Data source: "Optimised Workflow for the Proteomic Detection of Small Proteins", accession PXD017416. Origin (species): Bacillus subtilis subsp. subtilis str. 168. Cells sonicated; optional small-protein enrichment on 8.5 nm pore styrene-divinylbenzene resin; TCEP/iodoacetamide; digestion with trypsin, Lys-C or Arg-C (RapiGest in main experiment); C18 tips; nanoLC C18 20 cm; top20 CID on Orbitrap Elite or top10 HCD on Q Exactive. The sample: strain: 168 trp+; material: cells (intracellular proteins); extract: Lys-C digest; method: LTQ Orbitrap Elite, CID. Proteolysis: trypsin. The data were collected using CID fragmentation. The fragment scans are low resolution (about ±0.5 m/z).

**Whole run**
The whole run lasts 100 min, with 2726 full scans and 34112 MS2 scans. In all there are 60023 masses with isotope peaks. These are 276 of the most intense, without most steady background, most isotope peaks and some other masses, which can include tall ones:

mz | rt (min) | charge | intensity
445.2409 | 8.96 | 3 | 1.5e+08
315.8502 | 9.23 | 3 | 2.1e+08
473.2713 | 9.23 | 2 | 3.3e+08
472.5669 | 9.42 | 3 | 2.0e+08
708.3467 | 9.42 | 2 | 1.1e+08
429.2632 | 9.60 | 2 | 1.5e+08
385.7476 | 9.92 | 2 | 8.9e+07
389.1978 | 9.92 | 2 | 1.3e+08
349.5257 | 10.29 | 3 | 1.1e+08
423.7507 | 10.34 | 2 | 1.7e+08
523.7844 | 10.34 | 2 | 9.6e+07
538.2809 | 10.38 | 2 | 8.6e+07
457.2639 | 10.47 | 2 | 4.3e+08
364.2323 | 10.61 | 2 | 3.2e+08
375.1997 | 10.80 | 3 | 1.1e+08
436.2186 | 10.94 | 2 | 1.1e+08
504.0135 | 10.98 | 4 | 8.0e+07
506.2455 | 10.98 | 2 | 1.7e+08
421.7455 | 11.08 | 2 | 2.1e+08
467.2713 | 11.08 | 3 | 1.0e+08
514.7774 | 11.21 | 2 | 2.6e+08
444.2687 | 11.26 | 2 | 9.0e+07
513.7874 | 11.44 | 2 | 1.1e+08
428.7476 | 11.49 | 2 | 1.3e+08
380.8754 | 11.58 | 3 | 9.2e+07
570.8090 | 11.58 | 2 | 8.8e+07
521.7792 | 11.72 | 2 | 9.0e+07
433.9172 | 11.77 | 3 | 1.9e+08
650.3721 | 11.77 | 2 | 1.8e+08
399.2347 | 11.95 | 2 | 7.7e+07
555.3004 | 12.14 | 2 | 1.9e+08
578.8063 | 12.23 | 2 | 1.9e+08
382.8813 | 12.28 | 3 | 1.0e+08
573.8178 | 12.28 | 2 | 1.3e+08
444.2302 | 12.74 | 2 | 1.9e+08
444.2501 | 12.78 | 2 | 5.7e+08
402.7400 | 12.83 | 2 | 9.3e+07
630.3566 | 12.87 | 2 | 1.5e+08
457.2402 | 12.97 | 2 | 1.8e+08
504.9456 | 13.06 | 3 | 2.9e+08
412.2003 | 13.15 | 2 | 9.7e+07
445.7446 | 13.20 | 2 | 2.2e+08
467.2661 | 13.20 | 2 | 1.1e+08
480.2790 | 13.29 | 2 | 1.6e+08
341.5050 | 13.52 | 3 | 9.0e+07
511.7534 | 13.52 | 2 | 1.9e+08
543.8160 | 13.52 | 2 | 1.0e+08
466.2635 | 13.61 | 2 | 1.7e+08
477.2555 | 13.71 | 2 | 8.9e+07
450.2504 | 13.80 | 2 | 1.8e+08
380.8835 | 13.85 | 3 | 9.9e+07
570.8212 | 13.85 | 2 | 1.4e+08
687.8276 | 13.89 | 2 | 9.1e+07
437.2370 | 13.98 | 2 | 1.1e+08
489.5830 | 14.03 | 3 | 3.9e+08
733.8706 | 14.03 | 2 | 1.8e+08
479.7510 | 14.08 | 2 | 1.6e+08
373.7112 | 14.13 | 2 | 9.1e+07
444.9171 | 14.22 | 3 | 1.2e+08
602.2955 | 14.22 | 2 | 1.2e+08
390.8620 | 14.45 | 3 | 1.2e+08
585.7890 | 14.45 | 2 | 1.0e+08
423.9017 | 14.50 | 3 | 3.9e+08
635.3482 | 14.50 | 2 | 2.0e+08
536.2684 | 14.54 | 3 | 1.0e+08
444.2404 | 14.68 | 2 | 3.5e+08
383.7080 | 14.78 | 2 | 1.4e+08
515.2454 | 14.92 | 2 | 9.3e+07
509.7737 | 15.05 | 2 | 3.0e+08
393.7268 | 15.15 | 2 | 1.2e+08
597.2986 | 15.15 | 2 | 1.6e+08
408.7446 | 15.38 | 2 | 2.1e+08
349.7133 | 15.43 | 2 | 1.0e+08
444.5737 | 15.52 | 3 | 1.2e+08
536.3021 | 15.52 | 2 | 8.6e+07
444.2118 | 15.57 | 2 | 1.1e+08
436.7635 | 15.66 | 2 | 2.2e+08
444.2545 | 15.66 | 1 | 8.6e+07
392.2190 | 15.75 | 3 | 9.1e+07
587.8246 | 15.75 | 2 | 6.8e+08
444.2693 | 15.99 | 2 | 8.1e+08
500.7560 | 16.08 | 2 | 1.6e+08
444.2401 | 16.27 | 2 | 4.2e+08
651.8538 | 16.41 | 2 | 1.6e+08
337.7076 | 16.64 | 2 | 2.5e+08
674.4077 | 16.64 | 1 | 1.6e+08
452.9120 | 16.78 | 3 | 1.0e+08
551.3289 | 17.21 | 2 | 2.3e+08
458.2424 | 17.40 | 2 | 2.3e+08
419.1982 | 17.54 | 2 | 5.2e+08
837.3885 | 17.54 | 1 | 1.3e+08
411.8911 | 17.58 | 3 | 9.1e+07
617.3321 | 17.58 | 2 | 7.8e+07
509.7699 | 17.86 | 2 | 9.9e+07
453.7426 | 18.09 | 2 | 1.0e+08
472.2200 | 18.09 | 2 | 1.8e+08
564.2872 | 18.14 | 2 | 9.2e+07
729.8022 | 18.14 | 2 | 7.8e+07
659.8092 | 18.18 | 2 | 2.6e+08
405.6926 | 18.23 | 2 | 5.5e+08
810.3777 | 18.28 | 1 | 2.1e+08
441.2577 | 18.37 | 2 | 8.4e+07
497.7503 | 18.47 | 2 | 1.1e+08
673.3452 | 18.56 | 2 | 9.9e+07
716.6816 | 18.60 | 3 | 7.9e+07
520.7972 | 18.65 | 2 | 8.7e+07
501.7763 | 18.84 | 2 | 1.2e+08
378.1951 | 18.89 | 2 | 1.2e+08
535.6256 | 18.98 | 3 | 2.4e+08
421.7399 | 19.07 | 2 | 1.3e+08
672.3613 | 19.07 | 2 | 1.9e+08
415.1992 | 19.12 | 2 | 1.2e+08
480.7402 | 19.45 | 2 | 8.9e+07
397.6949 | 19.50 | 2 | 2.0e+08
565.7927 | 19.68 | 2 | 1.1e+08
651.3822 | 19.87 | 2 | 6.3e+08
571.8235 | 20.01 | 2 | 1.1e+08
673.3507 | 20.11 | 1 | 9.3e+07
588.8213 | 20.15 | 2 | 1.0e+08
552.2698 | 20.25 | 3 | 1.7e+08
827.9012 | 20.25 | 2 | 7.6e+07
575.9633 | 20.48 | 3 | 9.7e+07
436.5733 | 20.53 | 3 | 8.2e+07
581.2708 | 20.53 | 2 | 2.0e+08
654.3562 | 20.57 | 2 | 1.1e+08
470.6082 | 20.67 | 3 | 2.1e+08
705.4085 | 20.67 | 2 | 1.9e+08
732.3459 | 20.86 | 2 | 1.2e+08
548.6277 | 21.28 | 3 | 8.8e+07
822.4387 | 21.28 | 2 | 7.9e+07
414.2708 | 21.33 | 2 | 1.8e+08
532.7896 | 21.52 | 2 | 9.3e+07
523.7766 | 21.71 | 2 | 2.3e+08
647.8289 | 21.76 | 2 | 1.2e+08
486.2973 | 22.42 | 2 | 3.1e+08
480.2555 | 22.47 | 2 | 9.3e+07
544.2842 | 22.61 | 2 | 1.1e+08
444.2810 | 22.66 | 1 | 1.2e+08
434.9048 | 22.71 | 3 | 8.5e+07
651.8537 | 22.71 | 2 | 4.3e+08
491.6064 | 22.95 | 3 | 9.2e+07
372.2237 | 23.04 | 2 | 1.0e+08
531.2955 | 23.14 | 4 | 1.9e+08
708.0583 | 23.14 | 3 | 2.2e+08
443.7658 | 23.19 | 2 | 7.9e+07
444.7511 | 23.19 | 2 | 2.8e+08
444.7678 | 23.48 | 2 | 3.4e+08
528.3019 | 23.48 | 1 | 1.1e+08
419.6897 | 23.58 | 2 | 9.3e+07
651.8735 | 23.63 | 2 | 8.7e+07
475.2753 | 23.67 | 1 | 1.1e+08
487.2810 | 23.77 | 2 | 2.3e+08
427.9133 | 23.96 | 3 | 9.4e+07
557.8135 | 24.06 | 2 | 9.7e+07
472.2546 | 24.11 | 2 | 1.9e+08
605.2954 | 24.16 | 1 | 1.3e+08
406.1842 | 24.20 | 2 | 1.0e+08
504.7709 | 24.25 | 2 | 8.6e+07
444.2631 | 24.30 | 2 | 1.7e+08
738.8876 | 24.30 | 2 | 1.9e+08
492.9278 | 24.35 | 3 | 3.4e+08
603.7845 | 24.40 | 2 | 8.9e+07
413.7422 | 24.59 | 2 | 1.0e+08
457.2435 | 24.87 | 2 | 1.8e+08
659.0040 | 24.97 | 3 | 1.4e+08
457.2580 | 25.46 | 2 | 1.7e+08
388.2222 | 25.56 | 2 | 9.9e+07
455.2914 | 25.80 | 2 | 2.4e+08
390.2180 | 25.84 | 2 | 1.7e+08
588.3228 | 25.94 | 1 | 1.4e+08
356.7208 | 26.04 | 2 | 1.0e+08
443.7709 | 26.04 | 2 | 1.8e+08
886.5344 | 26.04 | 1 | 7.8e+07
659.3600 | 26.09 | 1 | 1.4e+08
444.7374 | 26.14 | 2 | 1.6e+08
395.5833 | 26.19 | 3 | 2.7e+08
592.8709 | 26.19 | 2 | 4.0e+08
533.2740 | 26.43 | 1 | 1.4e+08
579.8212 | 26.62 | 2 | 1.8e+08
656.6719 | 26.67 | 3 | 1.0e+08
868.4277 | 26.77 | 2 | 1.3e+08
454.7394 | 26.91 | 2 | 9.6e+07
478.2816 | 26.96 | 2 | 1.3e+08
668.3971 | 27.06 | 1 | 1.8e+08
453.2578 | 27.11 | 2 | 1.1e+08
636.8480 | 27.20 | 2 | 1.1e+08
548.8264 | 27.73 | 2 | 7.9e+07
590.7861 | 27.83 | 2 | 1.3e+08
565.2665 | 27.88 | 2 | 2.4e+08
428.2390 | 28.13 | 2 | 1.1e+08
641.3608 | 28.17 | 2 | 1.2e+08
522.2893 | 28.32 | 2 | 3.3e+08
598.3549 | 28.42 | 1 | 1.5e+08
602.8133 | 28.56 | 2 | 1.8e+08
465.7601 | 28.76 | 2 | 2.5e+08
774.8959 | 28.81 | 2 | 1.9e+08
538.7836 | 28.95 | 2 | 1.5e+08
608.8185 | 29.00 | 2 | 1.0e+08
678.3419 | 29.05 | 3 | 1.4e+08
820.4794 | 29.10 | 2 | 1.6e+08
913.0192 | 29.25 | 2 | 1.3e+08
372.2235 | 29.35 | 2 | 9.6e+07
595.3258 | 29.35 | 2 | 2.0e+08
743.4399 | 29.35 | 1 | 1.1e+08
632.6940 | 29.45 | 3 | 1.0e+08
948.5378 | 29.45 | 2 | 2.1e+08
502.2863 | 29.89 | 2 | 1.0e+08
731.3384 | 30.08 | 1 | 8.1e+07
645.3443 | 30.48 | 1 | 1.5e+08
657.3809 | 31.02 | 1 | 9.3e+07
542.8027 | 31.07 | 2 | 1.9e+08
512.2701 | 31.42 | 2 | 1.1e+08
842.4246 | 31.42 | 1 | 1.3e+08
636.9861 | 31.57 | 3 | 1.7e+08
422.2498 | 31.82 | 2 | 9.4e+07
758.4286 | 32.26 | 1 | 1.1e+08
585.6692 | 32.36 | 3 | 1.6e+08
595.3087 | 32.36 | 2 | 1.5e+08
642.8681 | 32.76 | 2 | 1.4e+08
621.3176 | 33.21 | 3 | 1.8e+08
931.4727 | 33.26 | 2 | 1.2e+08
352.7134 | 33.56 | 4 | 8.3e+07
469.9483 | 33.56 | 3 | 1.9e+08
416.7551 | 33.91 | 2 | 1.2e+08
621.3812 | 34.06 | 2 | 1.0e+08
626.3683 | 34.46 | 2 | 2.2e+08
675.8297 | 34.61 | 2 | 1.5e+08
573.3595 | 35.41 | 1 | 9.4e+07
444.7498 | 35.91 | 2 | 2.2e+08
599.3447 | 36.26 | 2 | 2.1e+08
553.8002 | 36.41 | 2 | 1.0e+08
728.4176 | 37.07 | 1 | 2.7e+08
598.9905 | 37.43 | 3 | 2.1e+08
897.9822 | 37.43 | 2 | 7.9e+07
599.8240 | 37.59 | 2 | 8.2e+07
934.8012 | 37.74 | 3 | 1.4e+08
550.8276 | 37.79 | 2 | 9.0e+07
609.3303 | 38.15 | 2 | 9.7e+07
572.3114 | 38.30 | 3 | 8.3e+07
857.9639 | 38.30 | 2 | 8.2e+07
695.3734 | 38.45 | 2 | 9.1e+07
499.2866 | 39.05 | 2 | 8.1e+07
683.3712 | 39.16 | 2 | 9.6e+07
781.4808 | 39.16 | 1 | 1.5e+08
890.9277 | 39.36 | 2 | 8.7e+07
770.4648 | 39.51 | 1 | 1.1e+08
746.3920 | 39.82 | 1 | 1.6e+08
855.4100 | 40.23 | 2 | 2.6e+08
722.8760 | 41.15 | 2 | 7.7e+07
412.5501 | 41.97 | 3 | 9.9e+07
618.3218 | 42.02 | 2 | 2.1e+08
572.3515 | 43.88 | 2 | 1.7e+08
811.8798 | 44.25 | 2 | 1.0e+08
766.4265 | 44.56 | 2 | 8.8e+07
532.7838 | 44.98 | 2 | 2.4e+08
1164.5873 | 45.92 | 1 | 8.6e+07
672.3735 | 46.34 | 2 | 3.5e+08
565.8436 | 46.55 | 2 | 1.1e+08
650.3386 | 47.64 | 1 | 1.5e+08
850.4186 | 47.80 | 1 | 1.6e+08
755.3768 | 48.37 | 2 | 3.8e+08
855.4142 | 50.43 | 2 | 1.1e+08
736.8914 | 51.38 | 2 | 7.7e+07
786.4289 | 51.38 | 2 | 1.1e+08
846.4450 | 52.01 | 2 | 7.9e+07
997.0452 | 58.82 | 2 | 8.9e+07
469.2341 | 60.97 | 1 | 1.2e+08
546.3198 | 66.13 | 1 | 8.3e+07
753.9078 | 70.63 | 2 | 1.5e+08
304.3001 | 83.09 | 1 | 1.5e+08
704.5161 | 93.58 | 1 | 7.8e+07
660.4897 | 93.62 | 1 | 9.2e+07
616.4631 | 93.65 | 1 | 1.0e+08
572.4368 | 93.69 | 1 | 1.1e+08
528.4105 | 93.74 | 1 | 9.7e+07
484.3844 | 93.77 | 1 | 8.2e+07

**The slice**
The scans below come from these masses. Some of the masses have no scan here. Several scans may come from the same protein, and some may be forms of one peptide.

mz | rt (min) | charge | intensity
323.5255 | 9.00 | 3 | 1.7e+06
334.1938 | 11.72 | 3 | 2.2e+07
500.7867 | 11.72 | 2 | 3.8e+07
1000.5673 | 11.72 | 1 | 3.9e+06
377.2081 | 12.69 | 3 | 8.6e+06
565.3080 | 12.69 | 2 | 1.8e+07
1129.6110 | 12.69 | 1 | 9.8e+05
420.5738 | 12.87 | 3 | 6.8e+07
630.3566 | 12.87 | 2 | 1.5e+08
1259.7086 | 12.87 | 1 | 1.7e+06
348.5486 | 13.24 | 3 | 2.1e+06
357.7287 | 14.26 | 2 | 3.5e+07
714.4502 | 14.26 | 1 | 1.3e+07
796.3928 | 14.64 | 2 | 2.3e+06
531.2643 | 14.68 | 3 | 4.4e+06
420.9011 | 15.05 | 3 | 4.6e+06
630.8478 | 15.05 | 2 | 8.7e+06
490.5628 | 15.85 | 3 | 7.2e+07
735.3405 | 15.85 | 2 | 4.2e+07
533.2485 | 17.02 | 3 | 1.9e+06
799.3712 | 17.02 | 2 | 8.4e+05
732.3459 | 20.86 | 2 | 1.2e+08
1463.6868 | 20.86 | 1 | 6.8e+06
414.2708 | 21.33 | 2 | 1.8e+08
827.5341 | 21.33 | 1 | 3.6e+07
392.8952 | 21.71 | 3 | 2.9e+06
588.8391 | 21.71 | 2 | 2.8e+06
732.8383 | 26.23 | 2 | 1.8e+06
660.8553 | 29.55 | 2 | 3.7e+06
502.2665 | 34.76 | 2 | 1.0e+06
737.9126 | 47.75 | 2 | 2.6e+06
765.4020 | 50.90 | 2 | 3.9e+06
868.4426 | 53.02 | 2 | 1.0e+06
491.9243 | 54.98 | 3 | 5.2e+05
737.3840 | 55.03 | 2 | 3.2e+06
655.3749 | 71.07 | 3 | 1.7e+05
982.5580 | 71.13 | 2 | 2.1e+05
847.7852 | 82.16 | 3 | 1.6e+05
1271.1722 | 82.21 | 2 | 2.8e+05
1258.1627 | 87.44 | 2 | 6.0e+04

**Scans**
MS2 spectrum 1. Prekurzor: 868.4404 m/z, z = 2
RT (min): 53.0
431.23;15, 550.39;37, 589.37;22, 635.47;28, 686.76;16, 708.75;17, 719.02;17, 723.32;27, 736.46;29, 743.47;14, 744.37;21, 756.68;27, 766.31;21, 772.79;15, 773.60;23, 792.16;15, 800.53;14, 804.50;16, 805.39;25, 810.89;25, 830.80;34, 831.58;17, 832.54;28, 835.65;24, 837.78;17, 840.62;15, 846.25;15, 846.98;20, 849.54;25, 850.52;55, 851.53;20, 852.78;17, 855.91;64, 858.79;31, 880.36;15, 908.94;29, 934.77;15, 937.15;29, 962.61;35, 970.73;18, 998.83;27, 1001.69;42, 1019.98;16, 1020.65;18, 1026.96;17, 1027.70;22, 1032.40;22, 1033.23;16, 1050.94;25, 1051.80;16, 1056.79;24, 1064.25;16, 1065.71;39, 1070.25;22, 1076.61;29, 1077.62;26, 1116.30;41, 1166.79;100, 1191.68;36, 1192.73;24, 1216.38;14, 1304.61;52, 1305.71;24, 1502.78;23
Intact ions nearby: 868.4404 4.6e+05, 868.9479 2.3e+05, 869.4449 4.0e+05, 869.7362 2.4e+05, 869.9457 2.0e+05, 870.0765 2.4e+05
Suggested sequence: MEAVLDNPYILITDK at M+1, probability 40%
Matched peaks: 589.37 y5; 962.61 y8; 1076.61 y9; 1191.68 y10; 1304.61 y11; 431.23 b4; 858.79 precursor-H2O(2+); 1192.73 y10 iso1; 1305.71 y11 iso1

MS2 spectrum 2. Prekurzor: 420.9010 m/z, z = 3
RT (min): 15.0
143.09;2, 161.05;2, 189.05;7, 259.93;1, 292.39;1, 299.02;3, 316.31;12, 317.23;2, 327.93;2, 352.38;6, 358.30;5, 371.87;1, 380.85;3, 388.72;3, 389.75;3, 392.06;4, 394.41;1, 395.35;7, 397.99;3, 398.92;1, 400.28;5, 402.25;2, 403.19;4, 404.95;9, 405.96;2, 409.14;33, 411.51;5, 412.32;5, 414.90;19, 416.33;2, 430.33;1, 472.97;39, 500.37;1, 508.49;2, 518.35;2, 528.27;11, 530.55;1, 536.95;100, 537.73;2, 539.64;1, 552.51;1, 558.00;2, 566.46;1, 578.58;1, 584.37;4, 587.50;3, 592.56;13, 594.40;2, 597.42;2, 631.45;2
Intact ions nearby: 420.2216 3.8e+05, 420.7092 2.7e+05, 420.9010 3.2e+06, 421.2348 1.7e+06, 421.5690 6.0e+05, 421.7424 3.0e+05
Suggested sequence: STQIAQ(deam)LGRASK, probability 98%
Matched peaks: 518.35 y5; 631.45 y6; 316.31 y6(2+); 380.85 y7(2+); 472.97 y9(2+); 536.95 y10(2+); 587.50 y11(2+); 189.05 b2; 558.00 b11(2+); 161.05 a2; 528.27 y10-NH3(2+) or y10-H2O(2+); 414.90 precursor-H2O(3+)

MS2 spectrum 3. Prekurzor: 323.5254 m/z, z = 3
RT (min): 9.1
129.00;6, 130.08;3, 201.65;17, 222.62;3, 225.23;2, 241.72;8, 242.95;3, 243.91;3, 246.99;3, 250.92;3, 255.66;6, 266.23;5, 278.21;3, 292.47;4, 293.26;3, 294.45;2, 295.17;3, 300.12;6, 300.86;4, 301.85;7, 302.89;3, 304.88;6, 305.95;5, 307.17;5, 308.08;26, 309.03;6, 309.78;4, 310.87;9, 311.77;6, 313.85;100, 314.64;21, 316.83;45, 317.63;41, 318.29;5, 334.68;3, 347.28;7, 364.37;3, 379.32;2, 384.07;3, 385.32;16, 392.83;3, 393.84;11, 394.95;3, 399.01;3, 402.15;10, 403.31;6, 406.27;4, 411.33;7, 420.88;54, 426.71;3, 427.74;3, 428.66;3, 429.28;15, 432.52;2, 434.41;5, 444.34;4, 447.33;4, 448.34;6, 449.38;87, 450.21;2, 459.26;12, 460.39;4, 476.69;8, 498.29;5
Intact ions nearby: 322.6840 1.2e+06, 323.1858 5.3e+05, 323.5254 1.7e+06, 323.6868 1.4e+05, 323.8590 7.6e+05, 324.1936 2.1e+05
Suggested sequence: AGANPVGVRK, probability 99%
Matched peaks: 402.15 y3; 201.65 y3(2+); 459.26 y4; 385.32 y7(2+); 420.88 y8(2+); 449.38 y9(2+); 460.39 y4 iso1

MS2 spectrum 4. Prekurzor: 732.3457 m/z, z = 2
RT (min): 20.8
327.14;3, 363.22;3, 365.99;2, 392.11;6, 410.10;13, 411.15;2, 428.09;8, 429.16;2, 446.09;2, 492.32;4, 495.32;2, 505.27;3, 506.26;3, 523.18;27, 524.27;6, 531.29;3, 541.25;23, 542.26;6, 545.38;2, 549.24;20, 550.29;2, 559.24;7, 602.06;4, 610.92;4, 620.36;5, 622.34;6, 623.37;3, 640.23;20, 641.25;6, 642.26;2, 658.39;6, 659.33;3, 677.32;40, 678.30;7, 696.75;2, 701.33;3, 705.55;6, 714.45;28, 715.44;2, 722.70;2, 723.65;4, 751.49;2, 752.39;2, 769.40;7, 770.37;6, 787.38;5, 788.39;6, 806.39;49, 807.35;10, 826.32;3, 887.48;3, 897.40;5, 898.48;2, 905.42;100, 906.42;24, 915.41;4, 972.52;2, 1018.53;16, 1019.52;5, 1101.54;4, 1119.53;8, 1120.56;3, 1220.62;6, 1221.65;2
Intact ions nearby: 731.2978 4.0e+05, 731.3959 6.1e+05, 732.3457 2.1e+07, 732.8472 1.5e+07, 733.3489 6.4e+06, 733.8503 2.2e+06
Suggested sequence: ENTTIVEGAGETDK, probability 99%
Matched peaks: 363.22 y3; 492.32 y4; 549.24 y5; 620.36 y6; 677.32 y7; 806.39 y8; 905.42 y9; 1018.53 y10; 1119.53 y11; 1220.62 y12; 610.92 y12(2+); 559.24 b5; 658.39 b6; 787.38 b7; 915.41 b9; 972.52 b10; 788.39 y8-H2O; 327.14 b3-H2O; 428.09 b4-H2O; 541.25 b5-H2O; 640.23 b6-H2O; 769.40 b7-H2O; 826.32 b8-H2O; 897.40 b9-H2O; 550.29 y5 iso1; 678.30 y7 iso1; 807.35 y8 iso1; 906.42 y9 iso1; 1019.52 y10 iso1; 1120.56 y11 iso1; 1221.65 y12 iso1

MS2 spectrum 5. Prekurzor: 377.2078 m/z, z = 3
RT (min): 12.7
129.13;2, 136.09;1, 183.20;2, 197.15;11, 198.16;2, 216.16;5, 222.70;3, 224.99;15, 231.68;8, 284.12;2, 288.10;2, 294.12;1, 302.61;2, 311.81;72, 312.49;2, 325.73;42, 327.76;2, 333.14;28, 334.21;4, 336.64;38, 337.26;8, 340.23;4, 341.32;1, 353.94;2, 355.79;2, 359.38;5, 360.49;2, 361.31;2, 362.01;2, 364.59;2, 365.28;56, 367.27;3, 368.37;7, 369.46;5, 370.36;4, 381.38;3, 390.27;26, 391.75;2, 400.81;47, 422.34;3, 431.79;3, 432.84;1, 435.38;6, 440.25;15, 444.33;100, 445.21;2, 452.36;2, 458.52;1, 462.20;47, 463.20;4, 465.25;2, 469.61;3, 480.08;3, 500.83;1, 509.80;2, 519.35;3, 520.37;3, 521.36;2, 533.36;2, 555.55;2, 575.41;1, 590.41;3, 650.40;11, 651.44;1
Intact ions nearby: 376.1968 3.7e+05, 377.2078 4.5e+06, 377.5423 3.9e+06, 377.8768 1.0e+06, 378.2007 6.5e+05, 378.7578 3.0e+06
Suggested sequence: EISKPIEGKE, probability 99%
Matched peaks: 333.14 y3; 462.20 y4; 336.64 y6(2+); 400.81 y7(2+); 444.33 y8(2+); 224.99 b2-H2O; 440.25 b4-H2O; 650.40 b6-H2O; 325.73 b6-H2O(2+); 390.27 b7-H2O(2+); 463.20 y4 iso1; 651.44 b6-H2O iso1

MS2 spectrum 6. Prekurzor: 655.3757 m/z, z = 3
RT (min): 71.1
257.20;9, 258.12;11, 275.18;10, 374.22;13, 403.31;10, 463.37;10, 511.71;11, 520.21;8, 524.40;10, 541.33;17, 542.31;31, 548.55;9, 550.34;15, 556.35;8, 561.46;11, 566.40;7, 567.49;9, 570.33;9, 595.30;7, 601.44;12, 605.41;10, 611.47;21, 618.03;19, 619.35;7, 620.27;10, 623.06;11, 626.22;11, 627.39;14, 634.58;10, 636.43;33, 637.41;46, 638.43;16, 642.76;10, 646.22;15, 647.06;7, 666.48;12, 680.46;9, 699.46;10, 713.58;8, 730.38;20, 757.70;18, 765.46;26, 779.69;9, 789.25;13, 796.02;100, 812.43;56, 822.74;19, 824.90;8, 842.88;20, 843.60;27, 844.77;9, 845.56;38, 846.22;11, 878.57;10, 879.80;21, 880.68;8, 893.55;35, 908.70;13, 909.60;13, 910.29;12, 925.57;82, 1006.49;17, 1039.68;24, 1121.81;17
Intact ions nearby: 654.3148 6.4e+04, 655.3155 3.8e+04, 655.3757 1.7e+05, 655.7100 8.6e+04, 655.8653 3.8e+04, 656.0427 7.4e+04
Suggested sequence: ITNIQEILPVLEQVVQQ, probability 99%
Matched peaks: 275.18 y2; 374.22 y3; 601.44 y5; 730.38 y6; 843.60 y7; 1039.68 y9; 570.33 b5; 699.46 b6; 812.43 b7; 925.57 b8; 463.37 b8(2+); 1121.81 b10; 561.46 b10(2+); 618.03 b11(2+); 796.02 b14(2+); 845.56 b15(2+); 909.60 b16(2+); 257.20 y2-H2O; 258.12 y2-NH3; 713.58 y6-NH3; 844.77 y7 iso1

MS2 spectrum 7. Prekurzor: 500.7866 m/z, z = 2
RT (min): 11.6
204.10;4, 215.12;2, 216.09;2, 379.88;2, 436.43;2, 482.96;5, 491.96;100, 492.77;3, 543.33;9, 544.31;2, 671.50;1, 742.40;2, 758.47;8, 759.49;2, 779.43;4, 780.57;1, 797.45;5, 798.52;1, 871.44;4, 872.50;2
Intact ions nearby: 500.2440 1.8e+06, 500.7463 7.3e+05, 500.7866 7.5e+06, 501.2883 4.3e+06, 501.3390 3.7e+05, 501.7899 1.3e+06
Suggested sequence: EISKPIEGK, probability 99%
Matched peaks: 204.10 y2; 543.33 y5; 758.47 y7; 379.88 y7(2+); 871.44 y8; 797.45 b7; 779.43 b7-H2O; 215.12 a2; 491.96 precursor-H2O(2+); 544.31 y5 iso1; 759.49 y7 iso1; 798.52 b7 iso1; 872.50 y8 iso1

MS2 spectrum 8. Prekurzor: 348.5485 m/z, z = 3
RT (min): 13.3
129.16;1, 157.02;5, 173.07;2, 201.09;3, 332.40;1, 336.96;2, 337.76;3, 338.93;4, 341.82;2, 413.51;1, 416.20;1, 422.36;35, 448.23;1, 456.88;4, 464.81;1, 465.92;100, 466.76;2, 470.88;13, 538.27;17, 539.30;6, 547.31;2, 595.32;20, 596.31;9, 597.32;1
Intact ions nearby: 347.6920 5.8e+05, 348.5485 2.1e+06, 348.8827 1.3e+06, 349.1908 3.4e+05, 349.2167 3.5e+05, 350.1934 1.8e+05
Suggested sequence: ISARVTQIR, probability 90%
Matched peaks: 422.36 y7(2+); 465.92 y8(2+); 201.09 b2; 157.02 y1-H2O; 456.88 y8-H2O(2+); 173.07 a2

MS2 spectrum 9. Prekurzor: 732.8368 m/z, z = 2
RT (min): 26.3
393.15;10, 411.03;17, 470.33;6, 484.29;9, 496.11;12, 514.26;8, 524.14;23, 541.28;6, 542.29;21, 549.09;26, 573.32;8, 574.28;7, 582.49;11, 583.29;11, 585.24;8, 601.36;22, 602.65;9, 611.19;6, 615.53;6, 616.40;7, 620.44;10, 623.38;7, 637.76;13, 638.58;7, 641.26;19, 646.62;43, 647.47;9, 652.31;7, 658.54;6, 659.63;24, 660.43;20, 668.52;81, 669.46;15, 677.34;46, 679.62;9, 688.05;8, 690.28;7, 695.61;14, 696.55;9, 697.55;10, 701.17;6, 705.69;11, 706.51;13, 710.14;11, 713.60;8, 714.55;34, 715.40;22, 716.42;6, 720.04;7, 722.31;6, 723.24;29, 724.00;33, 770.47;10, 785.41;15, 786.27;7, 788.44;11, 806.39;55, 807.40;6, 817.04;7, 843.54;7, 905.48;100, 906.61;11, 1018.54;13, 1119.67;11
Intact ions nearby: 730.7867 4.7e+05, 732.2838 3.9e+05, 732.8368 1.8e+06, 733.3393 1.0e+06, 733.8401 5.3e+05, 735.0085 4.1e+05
Against scan 4, this peptide measures about 0.98 Da heavier. Shared peaks include that scan's y6, y7, y8, y9, y10 and y11.
Suggested sequence: EN(deam)TTIVEGAGETDK, probability 95%
Matched peaks: 620.44 y6; 677.34 y7; 806.39 y8; 905.48 y9; 1018.54 y10; 1119.67 y11; 668.52 y13(2+); 788.44 b7; 542.29 b5-H2O; 641.26 b6-H2O; 770.47 b7-H2O; 724.00 precursor-H2O(2+); 807.40 y8 iso1; 906.61 y9 iso1

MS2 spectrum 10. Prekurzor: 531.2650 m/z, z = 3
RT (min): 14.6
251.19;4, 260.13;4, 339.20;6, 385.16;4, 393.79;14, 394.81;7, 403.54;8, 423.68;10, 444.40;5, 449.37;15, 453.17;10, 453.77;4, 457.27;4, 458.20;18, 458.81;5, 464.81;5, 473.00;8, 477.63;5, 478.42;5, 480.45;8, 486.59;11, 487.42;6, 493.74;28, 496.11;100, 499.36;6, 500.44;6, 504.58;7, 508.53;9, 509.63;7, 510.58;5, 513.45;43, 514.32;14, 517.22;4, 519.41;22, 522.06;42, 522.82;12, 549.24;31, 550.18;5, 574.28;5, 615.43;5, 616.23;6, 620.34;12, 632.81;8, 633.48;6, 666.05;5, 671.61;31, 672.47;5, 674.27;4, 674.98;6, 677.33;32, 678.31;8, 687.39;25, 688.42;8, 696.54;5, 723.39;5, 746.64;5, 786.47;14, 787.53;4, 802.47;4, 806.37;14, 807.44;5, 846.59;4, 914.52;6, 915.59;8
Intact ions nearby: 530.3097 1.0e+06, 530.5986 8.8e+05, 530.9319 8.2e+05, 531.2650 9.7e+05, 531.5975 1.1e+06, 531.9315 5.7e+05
Compared with scan 4, this peptide measures about 128.10 Da heavier. Recurring here: that scan's y5, y6, y7 and y8. Shifted by that mass: that scan's b5 to 687.39 (b6 here), b6 to 786.47 (b7 here), b7 to 915.59 (b8 here).
Suggested sequence: KENTTIVEGAGETDK, probability 99%
Matched peaks: 549.24 y5; 620.34 y6; 677.33 y7; 339.20 y7(2+); 806.37 y8; 453.17 y9(2+); 574.28 b5; 687.39 b6; 786.47 b7; 393.79 b7(2+); 915.59 b8; 458.20 b8(2+); 486.59 b9(2+); 522.06 b10(2+); 615.43 b12(2+); 449.37 b8-H2O(2+); 513.45 b10-H2O(2+); 550.18 y5 iso1; 678.31 y7 iso1; 688.42 b6 iso1; 787.53 b7 iso1; 807.44 y8 iso1

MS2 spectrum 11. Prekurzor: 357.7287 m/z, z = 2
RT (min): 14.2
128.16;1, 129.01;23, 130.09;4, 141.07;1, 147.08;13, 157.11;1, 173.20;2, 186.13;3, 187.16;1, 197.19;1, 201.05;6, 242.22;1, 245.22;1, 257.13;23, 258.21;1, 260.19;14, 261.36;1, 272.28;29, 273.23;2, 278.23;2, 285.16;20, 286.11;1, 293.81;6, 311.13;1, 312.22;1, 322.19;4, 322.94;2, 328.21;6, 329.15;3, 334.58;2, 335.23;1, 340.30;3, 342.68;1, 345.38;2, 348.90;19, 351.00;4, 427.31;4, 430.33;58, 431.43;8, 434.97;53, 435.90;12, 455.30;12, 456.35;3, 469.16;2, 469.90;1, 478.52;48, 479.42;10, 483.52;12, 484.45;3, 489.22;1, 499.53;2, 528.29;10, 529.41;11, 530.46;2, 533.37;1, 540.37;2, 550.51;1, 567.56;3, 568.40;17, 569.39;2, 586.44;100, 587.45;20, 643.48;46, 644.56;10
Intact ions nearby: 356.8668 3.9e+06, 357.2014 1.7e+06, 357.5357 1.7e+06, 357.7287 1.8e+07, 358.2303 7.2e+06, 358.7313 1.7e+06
Suggested sequence: AGGVAVIK, probability 99%
Matched peaks: 147.08 y1; 260.19 y2; 430.33 y4; 529.41 y5; 586.44 y6; 293.81 y6(2+); 643.48 y7; 129.01 b2; 186.13 b3; 285.16 b4; 455.30 b6; 568.40 b7; 328.21 a5; 427.31 a6; 540.37 a7; 348.90 precursor-H2O(2+); 431.43 y4 iso1; 456.35 b6 iso1; 530.46 y5 iso1; 587.45 y6 iso1; 644.56 y7 iso1

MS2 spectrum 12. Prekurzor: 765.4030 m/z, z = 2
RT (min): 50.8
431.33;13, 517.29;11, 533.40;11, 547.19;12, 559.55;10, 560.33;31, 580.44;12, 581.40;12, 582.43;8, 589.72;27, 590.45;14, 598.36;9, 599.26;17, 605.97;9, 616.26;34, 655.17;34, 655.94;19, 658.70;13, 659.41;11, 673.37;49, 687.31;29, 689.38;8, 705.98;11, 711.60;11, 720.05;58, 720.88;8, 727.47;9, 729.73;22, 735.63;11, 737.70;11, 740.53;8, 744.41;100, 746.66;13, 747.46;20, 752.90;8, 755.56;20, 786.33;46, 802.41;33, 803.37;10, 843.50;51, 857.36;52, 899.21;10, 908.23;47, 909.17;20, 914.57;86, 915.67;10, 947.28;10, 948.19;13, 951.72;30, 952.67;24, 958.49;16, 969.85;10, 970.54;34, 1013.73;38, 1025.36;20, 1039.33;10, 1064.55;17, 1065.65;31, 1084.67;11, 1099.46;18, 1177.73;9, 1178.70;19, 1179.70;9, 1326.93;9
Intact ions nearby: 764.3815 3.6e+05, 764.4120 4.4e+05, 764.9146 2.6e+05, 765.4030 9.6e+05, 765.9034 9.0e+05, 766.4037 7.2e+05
Suggested sequence: no reliable match

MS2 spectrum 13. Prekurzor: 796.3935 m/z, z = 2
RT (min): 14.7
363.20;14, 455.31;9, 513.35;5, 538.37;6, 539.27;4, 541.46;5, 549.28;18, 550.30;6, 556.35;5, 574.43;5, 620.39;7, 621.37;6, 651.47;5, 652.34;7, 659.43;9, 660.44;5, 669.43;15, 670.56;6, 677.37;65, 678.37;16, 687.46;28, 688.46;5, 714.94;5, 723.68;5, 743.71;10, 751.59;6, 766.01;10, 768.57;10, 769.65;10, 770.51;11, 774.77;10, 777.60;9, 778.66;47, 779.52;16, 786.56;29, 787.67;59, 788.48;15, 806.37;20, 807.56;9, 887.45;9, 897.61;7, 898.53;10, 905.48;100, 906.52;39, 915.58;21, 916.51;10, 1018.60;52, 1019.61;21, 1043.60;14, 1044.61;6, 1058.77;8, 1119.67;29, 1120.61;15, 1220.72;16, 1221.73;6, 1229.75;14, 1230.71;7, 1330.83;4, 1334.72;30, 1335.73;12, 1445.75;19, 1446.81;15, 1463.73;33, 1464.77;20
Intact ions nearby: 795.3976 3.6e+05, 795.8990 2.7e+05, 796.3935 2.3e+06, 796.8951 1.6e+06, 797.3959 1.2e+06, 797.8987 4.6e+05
Same neutral mass as scan 10, at another charge and at about the same time. Recurring here: that scan's b5, b6, b7, b8, y5, y6, y7 and y8.
Suggested sequence: KENTTIVEGAGETDK, probability 99%
Matched peaks: 363.20 y3; 549.28 y5; 620.39 y6; 677.37 y7; 806.37 y8; 905.48 y9; 1018.60 y10; 1119.67 y11; 1220.72 y12; 1334.72 y13; 1463.73 y14; 574.43 b5; 687.46 b6; 786.56 b7; 915.58 b8; 1043.60 b10; 1229.75 b12; 1330.83 b13; 1445.75 b14; 887.45 y9-H2O; 455.31 b4-H2O; 556.35 b5-H2O; 669.43 b6-H2O; 768.57 b7-H2O; 897.61 b8-H2O; 898.53 b8-NH3; 659.43 a6; 787.67 precursor-H2O(2+); 550.30 y5 iso1; 678.37 y7 iso1; 688.46 b6 iso1; 807.56 y8 iso1; 906.52 y9 iso1; 916.51 b8 iso1; 1019.61 y10 iso1; 1044.61 b10 iso1; 1120.61 y11 iso1; 1221.73 y12 iso1; 1230.71 b12 iso1; 1335.73 y13 iso1; 1446.81 b14 iso1; 1464.77 y14 iso1

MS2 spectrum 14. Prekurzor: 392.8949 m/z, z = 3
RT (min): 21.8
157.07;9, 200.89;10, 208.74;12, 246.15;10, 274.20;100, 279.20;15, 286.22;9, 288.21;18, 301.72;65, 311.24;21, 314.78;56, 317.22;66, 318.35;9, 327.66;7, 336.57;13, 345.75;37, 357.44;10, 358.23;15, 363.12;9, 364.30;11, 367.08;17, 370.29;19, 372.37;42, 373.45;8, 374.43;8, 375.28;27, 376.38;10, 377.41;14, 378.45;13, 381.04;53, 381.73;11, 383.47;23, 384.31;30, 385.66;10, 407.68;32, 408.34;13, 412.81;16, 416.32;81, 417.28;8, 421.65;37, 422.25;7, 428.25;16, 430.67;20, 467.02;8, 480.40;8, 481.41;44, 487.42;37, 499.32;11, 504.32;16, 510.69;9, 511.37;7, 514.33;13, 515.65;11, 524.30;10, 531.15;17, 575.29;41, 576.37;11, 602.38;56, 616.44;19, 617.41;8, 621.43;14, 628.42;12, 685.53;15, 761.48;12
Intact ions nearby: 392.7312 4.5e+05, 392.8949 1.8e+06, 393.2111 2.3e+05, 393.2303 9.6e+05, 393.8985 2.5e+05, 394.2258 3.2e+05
Suggested sequence: LRGTFN(deam)AVAVK, probability 99%
Matched peaks: 246.15 y2; 317.22 y3; 416.32 y4; 487.42 y5; 602.38 y6; 301.72 y6(2+); 375.28 y7(2+); 428.25 b4; 575.29 b5; 288.21 b5(2+); 345.75 b6(2+); 761.48 b7; 381.04 b7(2+); 430.67 b8(2+); 372.37 b7-H2O(2+); 417.28 y4 iso1; 576.37 b5 iso1

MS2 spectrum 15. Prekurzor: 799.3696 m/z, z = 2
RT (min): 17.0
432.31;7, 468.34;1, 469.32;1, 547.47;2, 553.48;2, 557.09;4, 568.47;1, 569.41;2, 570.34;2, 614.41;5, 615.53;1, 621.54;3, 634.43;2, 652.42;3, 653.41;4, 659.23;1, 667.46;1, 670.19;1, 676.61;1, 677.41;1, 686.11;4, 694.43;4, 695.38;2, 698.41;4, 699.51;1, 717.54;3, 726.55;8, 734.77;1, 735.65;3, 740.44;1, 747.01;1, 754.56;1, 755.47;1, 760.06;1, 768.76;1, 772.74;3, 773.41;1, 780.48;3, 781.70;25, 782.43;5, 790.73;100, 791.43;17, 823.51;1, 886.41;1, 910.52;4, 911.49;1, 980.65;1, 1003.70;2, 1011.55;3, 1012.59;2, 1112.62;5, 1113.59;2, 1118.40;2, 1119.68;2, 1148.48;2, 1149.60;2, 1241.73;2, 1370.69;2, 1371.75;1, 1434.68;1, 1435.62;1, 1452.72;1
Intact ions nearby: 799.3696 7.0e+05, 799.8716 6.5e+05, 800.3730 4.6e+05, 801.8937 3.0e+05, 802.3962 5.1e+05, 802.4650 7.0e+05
Suggested sequence: QVEETTSEFDREK, probability 99%
Matched peaks: 432.31 y3; 694.43 y5; 910.52 y7; 1011.55 y8; 1112.62 y9; 557.09 y9(2+); 621.54 y10(2+); 1370.69 y11; 686.11 y11(2+); 735.65 y12(2+); 569.41 b5-H2O; 790.73 precursor-H2O(2+); 695.38 y5 iso1; 911.49 y7 iso1; 1012.59 y8 iso1; 1113.59 y9 iso1; 1371.75 y11 iso1

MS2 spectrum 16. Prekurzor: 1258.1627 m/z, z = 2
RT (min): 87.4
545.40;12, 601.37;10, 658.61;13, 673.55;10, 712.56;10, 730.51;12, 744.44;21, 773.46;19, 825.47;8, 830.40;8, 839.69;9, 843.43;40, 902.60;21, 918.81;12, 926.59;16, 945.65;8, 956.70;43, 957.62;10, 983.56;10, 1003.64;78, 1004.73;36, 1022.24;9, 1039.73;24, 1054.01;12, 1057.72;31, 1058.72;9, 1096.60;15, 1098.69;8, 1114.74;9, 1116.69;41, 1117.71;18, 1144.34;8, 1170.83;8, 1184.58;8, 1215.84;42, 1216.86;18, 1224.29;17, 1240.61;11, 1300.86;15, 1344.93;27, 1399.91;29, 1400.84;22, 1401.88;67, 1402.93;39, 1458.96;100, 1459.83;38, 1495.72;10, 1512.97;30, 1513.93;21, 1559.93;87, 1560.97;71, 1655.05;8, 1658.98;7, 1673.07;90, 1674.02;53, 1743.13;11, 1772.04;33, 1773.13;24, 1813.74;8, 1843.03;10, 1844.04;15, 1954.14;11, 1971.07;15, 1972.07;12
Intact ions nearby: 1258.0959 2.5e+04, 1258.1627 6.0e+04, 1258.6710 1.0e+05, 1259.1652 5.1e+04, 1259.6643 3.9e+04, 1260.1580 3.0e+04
Suggested sequence: AMLEDIAVLTGGEVITEDLGLDLK, probability 99%
Matched peaks: 545.40 y5; 658.61 y6; 773.46 y7; 902.60 y8; 1003.64 y9; 1116.69 y10; 1215.84 y11; 1344.93 y12; 1401.88 y13; 1458.96 y14; 1559.93 y15; 1673.07 y16; 1772.04 y17; 1843.03 y18; 673.55 b6; 744.44 b7; 843.43 b8; 956.70 b9; 1057.72 b10; 1114.74 b11; 1300.86 b13; 1399.91 b14; 1512.97 b15; 1743.13 b17; 1971.07 b19; 1098.69 y10-H2O; 1655.05 y16-H2O; 825.47 b8-H2O; 1039.73 b10-H2O; 1096.60 b11-H2O; 957.62 b9 iso1; 1004.73 y9 iso1; 1058.72 b10 iso1; 1117.71 y10 iso1; 1216.86 y11 iso1; 1400.84 b14 iso1; 1402.93 y13 iso1; 1459.83 y14 iso1; 1513.93 b15 iso1; 1560.97 y15 iso1; 1674.02 y16 iso1; 1773.13 y17 iso1; 1972.07 b19 iso1

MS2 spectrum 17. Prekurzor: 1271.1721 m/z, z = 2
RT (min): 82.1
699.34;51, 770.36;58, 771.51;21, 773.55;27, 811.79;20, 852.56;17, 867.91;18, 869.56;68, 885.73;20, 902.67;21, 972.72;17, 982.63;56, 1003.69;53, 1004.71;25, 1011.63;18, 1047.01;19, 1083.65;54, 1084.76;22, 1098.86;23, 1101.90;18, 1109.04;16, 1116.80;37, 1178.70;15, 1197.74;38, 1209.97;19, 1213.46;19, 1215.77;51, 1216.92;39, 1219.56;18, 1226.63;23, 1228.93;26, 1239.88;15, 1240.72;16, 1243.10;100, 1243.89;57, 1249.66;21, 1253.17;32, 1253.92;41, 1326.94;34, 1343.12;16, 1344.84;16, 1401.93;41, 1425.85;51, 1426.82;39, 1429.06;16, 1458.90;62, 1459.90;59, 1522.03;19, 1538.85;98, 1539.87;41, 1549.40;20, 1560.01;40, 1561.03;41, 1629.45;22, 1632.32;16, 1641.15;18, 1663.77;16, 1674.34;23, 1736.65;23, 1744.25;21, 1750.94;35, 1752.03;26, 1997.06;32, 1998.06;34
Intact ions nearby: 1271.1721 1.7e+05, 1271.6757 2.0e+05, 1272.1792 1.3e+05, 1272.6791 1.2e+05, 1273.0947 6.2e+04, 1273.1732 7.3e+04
Compared with scan 16, the neutral mass is about 26.02 Da heavier. Shared peaks include scan 16's y8, y9, y10, y11, y12, y13, y14 and y15. Shifted by that mass: that scan's b6 to 699.34, b7 to 770.36, b8 to 869.56, b9 to 982.63, b10 to 1083.65.
Suggested sequence: (+26)-AMLEDIAVLTGGEVITEDLGLDLK, probability 90%
Matched peaks: 773.55 y7; 902.67 y8; 1003.69 y9; 1116.80 y10; 1215.77 y11; 1344.84 y12; 1401.93 y13; 1458.90 y14; 1560.01 y15; 699.34 b6; 770.36 b7; 869.56 b8; 982.63 b9; 1083.65 b10; 1197.74 b12; 1326.94 b13; 1425.85 b14; 1538.85 b15; 1997.06 b19; 1098.86 y10-H2O; 1750.94 b17-H2O; 771.51 b7 iso1; 1004.71 y9 iso1; 1084.76 b10 iso1; 1216.92 y11 iso1; 1426.82 b14 iso1; 1459.90 y14 iso1; 1539.87 b15 iso1; 1561.03 y15 iso1; 1752.03 b17-H2O iso1; 1998.06 b19 iso1

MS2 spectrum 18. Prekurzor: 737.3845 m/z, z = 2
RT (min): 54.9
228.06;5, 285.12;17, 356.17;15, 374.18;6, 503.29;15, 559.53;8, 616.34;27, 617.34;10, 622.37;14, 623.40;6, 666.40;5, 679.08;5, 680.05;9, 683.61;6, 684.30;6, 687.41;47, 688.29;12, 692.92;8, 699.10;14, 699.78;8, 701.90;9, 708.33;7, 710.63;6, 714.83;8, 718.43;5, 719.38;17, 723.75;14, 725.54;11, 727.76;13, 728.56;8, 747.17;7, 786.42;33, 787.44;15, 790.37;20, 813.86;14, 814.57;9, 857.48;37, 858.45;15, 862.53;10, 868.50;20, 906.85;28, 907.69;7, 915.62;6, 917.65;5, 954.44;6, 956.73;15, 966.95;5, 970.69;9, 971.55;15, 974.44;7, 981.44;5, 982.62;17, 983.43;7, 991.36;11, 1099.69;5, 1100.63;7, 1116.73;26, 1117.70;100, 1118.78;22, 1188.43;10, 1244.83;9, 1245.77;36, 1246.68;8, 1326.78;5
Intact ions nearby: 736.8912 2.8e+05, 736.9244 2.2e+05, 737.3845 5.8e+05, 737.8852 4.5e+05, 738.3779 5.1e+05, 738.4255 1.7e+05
Suggested sequence: GMEQ(deam)AVAVAIENLK, probability 95%
Matched peaks: 374.18 y3; 503.29 y4; 616.34 y5; 687.41 y6; 786.42 y7; 857.48 y8; 956.73 y9; 858.45 b9; 971.55 b10; 1100.63 b11; 356.17 y3-H2O; 954.44 b10-NH3

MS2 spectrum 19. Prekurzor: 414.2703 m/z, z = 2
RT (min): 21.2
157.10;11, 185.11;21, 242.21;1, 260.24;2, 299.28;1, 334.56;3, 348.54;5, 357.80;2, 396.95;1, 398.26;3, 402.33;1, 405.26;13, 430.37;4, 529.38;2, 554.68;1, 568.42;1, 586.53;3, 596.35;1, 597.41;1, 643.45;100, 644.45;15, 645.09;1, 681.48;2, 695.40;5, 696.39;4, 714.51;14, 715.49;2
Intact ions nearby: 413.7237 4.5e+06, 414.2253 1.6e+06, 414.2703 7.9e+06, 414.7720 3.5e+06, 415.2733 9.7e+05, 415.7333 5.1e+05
Against scan 11, this peptide measures about 113.08 Da heavier. Recurring here: scan 11's y2, y4, y5, y6 and y7. Shifted by that mass: that scan's b4 to 398.26 (b5 here), b7 to 681.48 (b8 here).
Suggested sequence: LAGGVAVIK, probability 99%
Matched peaks: 260.24 y2; 430.37 y4; 529.38 y5; 586.53 y6; 643.45 y7; 714.51 y8; 185.11 b2; 398.26 b5; 681.48 b8; 157.10 a2; 405.26 precursor-H2O(2+); 644.45 y7 iso1; 715.49 y8 iso1

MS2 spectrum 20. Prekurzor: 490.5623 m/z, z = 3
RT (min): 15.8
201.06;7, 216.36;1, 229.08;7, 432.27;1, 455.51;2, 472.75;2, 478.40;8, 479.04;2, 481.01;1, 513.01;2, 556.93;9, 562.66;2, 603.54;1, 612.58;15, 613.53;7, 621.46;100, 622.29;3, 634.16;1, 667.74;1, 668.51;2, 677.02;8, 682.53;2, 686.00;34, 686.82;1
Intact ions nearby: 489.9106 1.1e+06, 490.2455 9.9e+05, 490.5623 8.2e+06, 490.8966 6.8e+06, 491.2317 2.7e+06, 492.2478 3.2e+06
Compared with scan 15, the neutral mass is about 128.06 Da lighter. Recurring here: scan 15's y9(2+), y10(2+) and y11(2+).
Suggested sequence: VEETTSEFDREK, probability 90%
Matched peaks: 556.93 y9(2+); 621.46 y10(2+); 686.00 y11(2+); 229.08 b2; 677.02 y11-H2O(2+); 201.06 a2; 612.58 y10-H2O(2+) or y10-NH3(2+)

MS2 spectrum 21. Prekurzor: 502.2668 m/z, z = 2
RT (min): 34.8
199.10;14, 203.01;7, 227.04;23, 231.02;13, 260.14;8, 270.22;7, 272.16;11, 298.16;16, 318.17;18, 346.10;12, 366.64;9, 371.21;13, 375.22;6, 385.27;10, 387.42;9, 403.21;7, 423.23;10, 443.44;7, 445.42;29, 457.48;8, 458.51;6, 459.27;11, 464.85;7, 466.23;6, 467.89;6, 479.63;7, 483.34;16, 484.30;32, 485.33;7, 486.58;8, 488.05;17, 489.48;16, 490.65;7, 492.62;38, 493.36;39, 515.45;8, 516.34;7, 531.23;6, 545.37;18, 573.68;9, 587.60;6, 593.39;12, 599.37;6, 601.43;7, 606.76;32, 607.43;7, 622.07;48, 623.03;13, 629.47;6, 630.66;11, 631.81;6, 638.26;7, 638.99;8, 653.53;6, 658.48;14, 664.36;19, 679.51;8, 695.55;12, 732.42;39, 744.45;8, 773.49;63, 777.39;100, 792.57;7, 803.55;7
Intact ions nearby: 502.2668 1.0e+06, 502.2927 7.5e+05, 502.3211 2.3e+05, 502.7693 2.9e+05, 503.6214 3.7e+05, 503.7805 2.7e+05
Compared with scan 16, this peptide measures about 1511.79 Da lighter. Recurring here: scan 16's y5, y6 and y7. Shifted by that mass: that scan's b17 to 231.02 (b2 here), b19 to 459.27 (b4 here), y17 to 260.14 (y2 here).
Suggested sequence: TEDLGLDLK, probability 99%
Matched peaks: 260.14 y2; 375.22 y3; 545.37 y5; 658.48 y6; 773.49 y7; 387.42 y7(2+); 231.02 b2; 346.10 b3; 459.27 b4; 629.47 b6; 744.45 b7; 203.01 a2; 318.17 a3; 493.36 precursor-H2O(2+)

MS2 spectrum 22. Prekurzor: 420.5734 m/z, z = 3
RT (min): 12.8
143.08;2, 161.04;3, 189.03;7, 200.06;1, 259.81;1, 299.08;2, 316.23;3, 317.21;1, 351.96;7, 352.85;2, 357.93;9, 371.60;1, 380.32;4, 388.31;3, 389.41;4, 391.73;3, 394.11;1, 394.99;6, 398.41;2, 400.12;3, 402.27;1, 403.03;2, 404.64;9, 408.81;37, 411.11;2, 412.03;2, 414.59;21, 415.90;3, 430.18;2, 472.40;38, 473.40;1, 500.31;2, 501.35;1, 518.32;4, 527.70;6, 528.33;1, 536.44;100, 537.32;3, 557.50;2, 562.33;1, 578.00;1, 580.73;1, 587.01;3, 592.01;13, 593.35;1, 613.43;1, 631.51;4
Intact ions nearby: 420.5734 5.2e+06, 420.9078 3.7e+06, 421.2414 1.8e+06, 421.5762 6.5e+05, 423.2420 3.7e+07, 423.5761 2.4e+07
Relative to scan 2, this peptide measures about 0.98 Da lighter. The peaks in common include that scan's b2, y5, y6, y6(2+) and y11(2+).
Suggested sequence: STQIAQLGRASK, probability 99%
Matched peaks: 518.32 y5; 631.51 y6; 316.23 y6(2+); 380.32 y7(2+); 415.90 y8(2+); 472.40 y9(2+); 536.44 y10(2+); 357.93 y10(3+); 587.01 y11(2+); 189.03 b2; 557.50 b11(2+); 299.08 b3-H2O; 161.04 a2; 414.59 precursor-H2O(3+)

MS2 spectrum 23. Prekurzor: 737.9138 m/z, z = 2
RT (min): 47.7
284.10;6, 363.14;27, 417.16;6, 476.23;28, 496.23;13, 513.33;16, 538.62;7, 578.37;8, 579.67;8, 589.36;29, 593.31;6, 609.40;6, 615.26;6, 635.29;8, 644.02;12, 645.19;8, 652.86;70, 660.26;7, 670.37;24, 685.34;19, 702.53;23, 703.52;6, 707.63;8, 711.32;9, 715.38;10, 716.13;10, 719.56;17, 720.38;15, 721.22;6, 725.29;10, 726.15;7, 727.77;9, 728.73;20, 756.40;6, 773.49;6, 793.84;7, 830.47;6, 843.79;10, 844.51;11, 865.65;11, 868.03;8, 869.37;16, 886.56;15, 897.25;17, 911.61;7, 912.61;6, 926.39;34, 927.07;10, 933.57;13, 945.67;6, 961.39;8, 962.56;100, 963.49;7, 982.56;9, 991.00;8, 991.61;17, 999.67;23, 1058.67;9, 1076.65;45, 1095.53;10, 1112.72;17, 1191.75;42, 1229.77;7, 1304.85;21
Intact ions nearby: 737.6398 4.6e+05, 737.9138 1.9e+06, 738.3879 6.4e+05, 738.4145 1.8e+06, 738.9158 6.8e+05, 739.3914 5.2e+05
Suggested sequence: AVLDNPYILITDK, probability 99%
Matched peaks: 363.14 y3; 476.23 y4; 589.36 y5; 702.53 y6; 865.65 y7; 962.56 y8; 1076.65 y9; 1191.75 y10; 1304.85 y11; 652.86 y11(2+); 284.10 b3; 513.33 b5; 773.49 b7; 886.56 b8; 999.67 b9; 1112.72 b10; 945.67 y8-NH3; 1058.67 y9-H2O; 496.23 b5-NH3; 593.31 b6-NH3; 756.40 b7-NH3; 869.37 b8-NH3; 982.56 b9-NH3; 1095.53 b10-NH3; 703.52 y6 iso1; 963.49 y8 iso1

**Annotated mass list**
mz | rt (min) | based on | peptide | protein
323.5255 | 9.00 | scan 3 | AGANPVGVRK | groEL
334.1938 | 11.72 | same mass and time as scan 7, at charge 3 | EISKPIEGK | groEL
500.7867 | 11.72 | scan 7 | EISKPIEGK | groEL
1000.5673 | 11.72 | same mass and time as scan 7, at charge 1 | EISKPIEGK | groEL
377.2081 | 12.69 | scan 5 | EISKPIEGKE | groEL
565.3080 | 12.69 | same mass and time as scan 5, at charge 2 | EISKPIEGKE | groEL
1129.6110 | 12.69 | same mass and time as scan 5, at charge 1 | EISKPIEGKE | groEL
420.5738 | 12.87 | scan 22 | STQIAQLGRASK | groEL
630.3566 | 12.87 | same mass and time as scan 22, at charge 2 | STQIAQLGRASK | groEL
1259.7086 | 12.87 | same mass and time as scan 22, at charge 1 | STQIAQLGRASK | groEL
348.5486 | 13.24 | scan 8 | ISARVTQIR | groEL
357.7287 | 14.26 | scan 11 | AGGVAVIK | groEL
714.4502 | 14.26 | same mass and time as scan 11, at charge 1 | AGGVAVIK | groEL
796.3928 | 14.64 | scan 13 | KENTTIVEGAGETDK | groEL
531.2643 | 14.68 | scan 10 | KENTTIVEGAGETDK | groEL
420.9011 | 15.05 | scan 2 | STQIAQ(deam)LGRASK | groEL
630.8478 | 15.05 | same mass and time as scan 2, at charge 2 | STQIAQ(deam)LGRASK | groEL
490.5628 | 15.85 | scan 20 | VEETTSEFDREK | groEL
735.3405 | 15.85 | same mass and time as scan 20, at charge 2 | VEETTSEFDREK | groEL
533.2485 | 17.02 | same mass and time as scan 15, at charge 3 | QVEETTSEFDREK | groEL
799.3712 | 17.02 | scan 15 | QVEETTSEFDREK | groEL
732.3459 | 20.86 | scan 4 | ENTTIVEGAGETDK | groEL
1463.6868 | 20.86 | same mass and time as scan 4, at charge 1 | ENTTIVEGAGETDK | groEL
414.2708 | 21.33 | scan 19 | LAGGVAVIK | groEL
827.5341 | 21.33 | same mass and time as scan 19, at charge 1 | LAGGVAVIK | groEL
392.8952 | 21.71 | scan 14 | LRGTFN(deam)AVAVK | groEL
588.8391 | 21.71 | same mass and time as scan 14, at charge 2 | LRGTFN(deam)AVAVK | groEL
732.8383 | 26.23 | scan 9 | EN(deam)TTIVEGAGETDK | groEL
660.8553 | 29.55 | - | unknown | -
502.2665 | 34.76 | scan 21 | TEDLGLDLK | groEL
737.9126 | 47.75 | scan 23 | AVLDNPYILITDK | groEL
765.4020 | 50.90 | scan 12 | unknown | -
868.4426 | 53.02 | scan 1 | MEAVLDNPYILITDK at M+1 (only a guess) | groEL, if the peptide is right
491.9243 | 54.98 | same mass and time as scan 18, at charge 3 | GMEQ(deam)AVAVAIENLK | groEL
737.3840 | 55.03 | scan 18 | GMEQ(deam)AVAVAIENLK | groEL
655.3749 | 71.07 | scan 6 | ITNIQEILPVLEQVVQQ | groEL
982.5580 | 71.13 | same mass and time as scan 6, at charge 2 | ITNIQEILPVLEQVVQQ | groEL
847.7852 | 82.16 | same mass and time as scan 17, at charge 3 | (+26)-AMLEDIAVLTGGEVITEDLGLDLK | groEL
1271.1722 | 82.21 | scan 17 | (+26)-AMLEDIAVLTGGEVITEDLGLDLK | groEL
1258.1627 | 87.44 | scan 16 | AMLEDIAVLTGGEVITEDLGLDLK | groEL

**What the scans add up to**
- Scans 2, 3, 4, 5, 6, 7, 8, 9, 10, 11, 13, 14, 15, 16, 17, 18, 19, 20, 21, 22 and 23: 17 peptides of Chaperonin GroEL (groEL, P28598). These scans cover residues 108-141, 211-223, 225-241, 265-275, 285-320, 325-348, 350-362 and 370-378 of its 544 residues. Scan 1 may belong here too.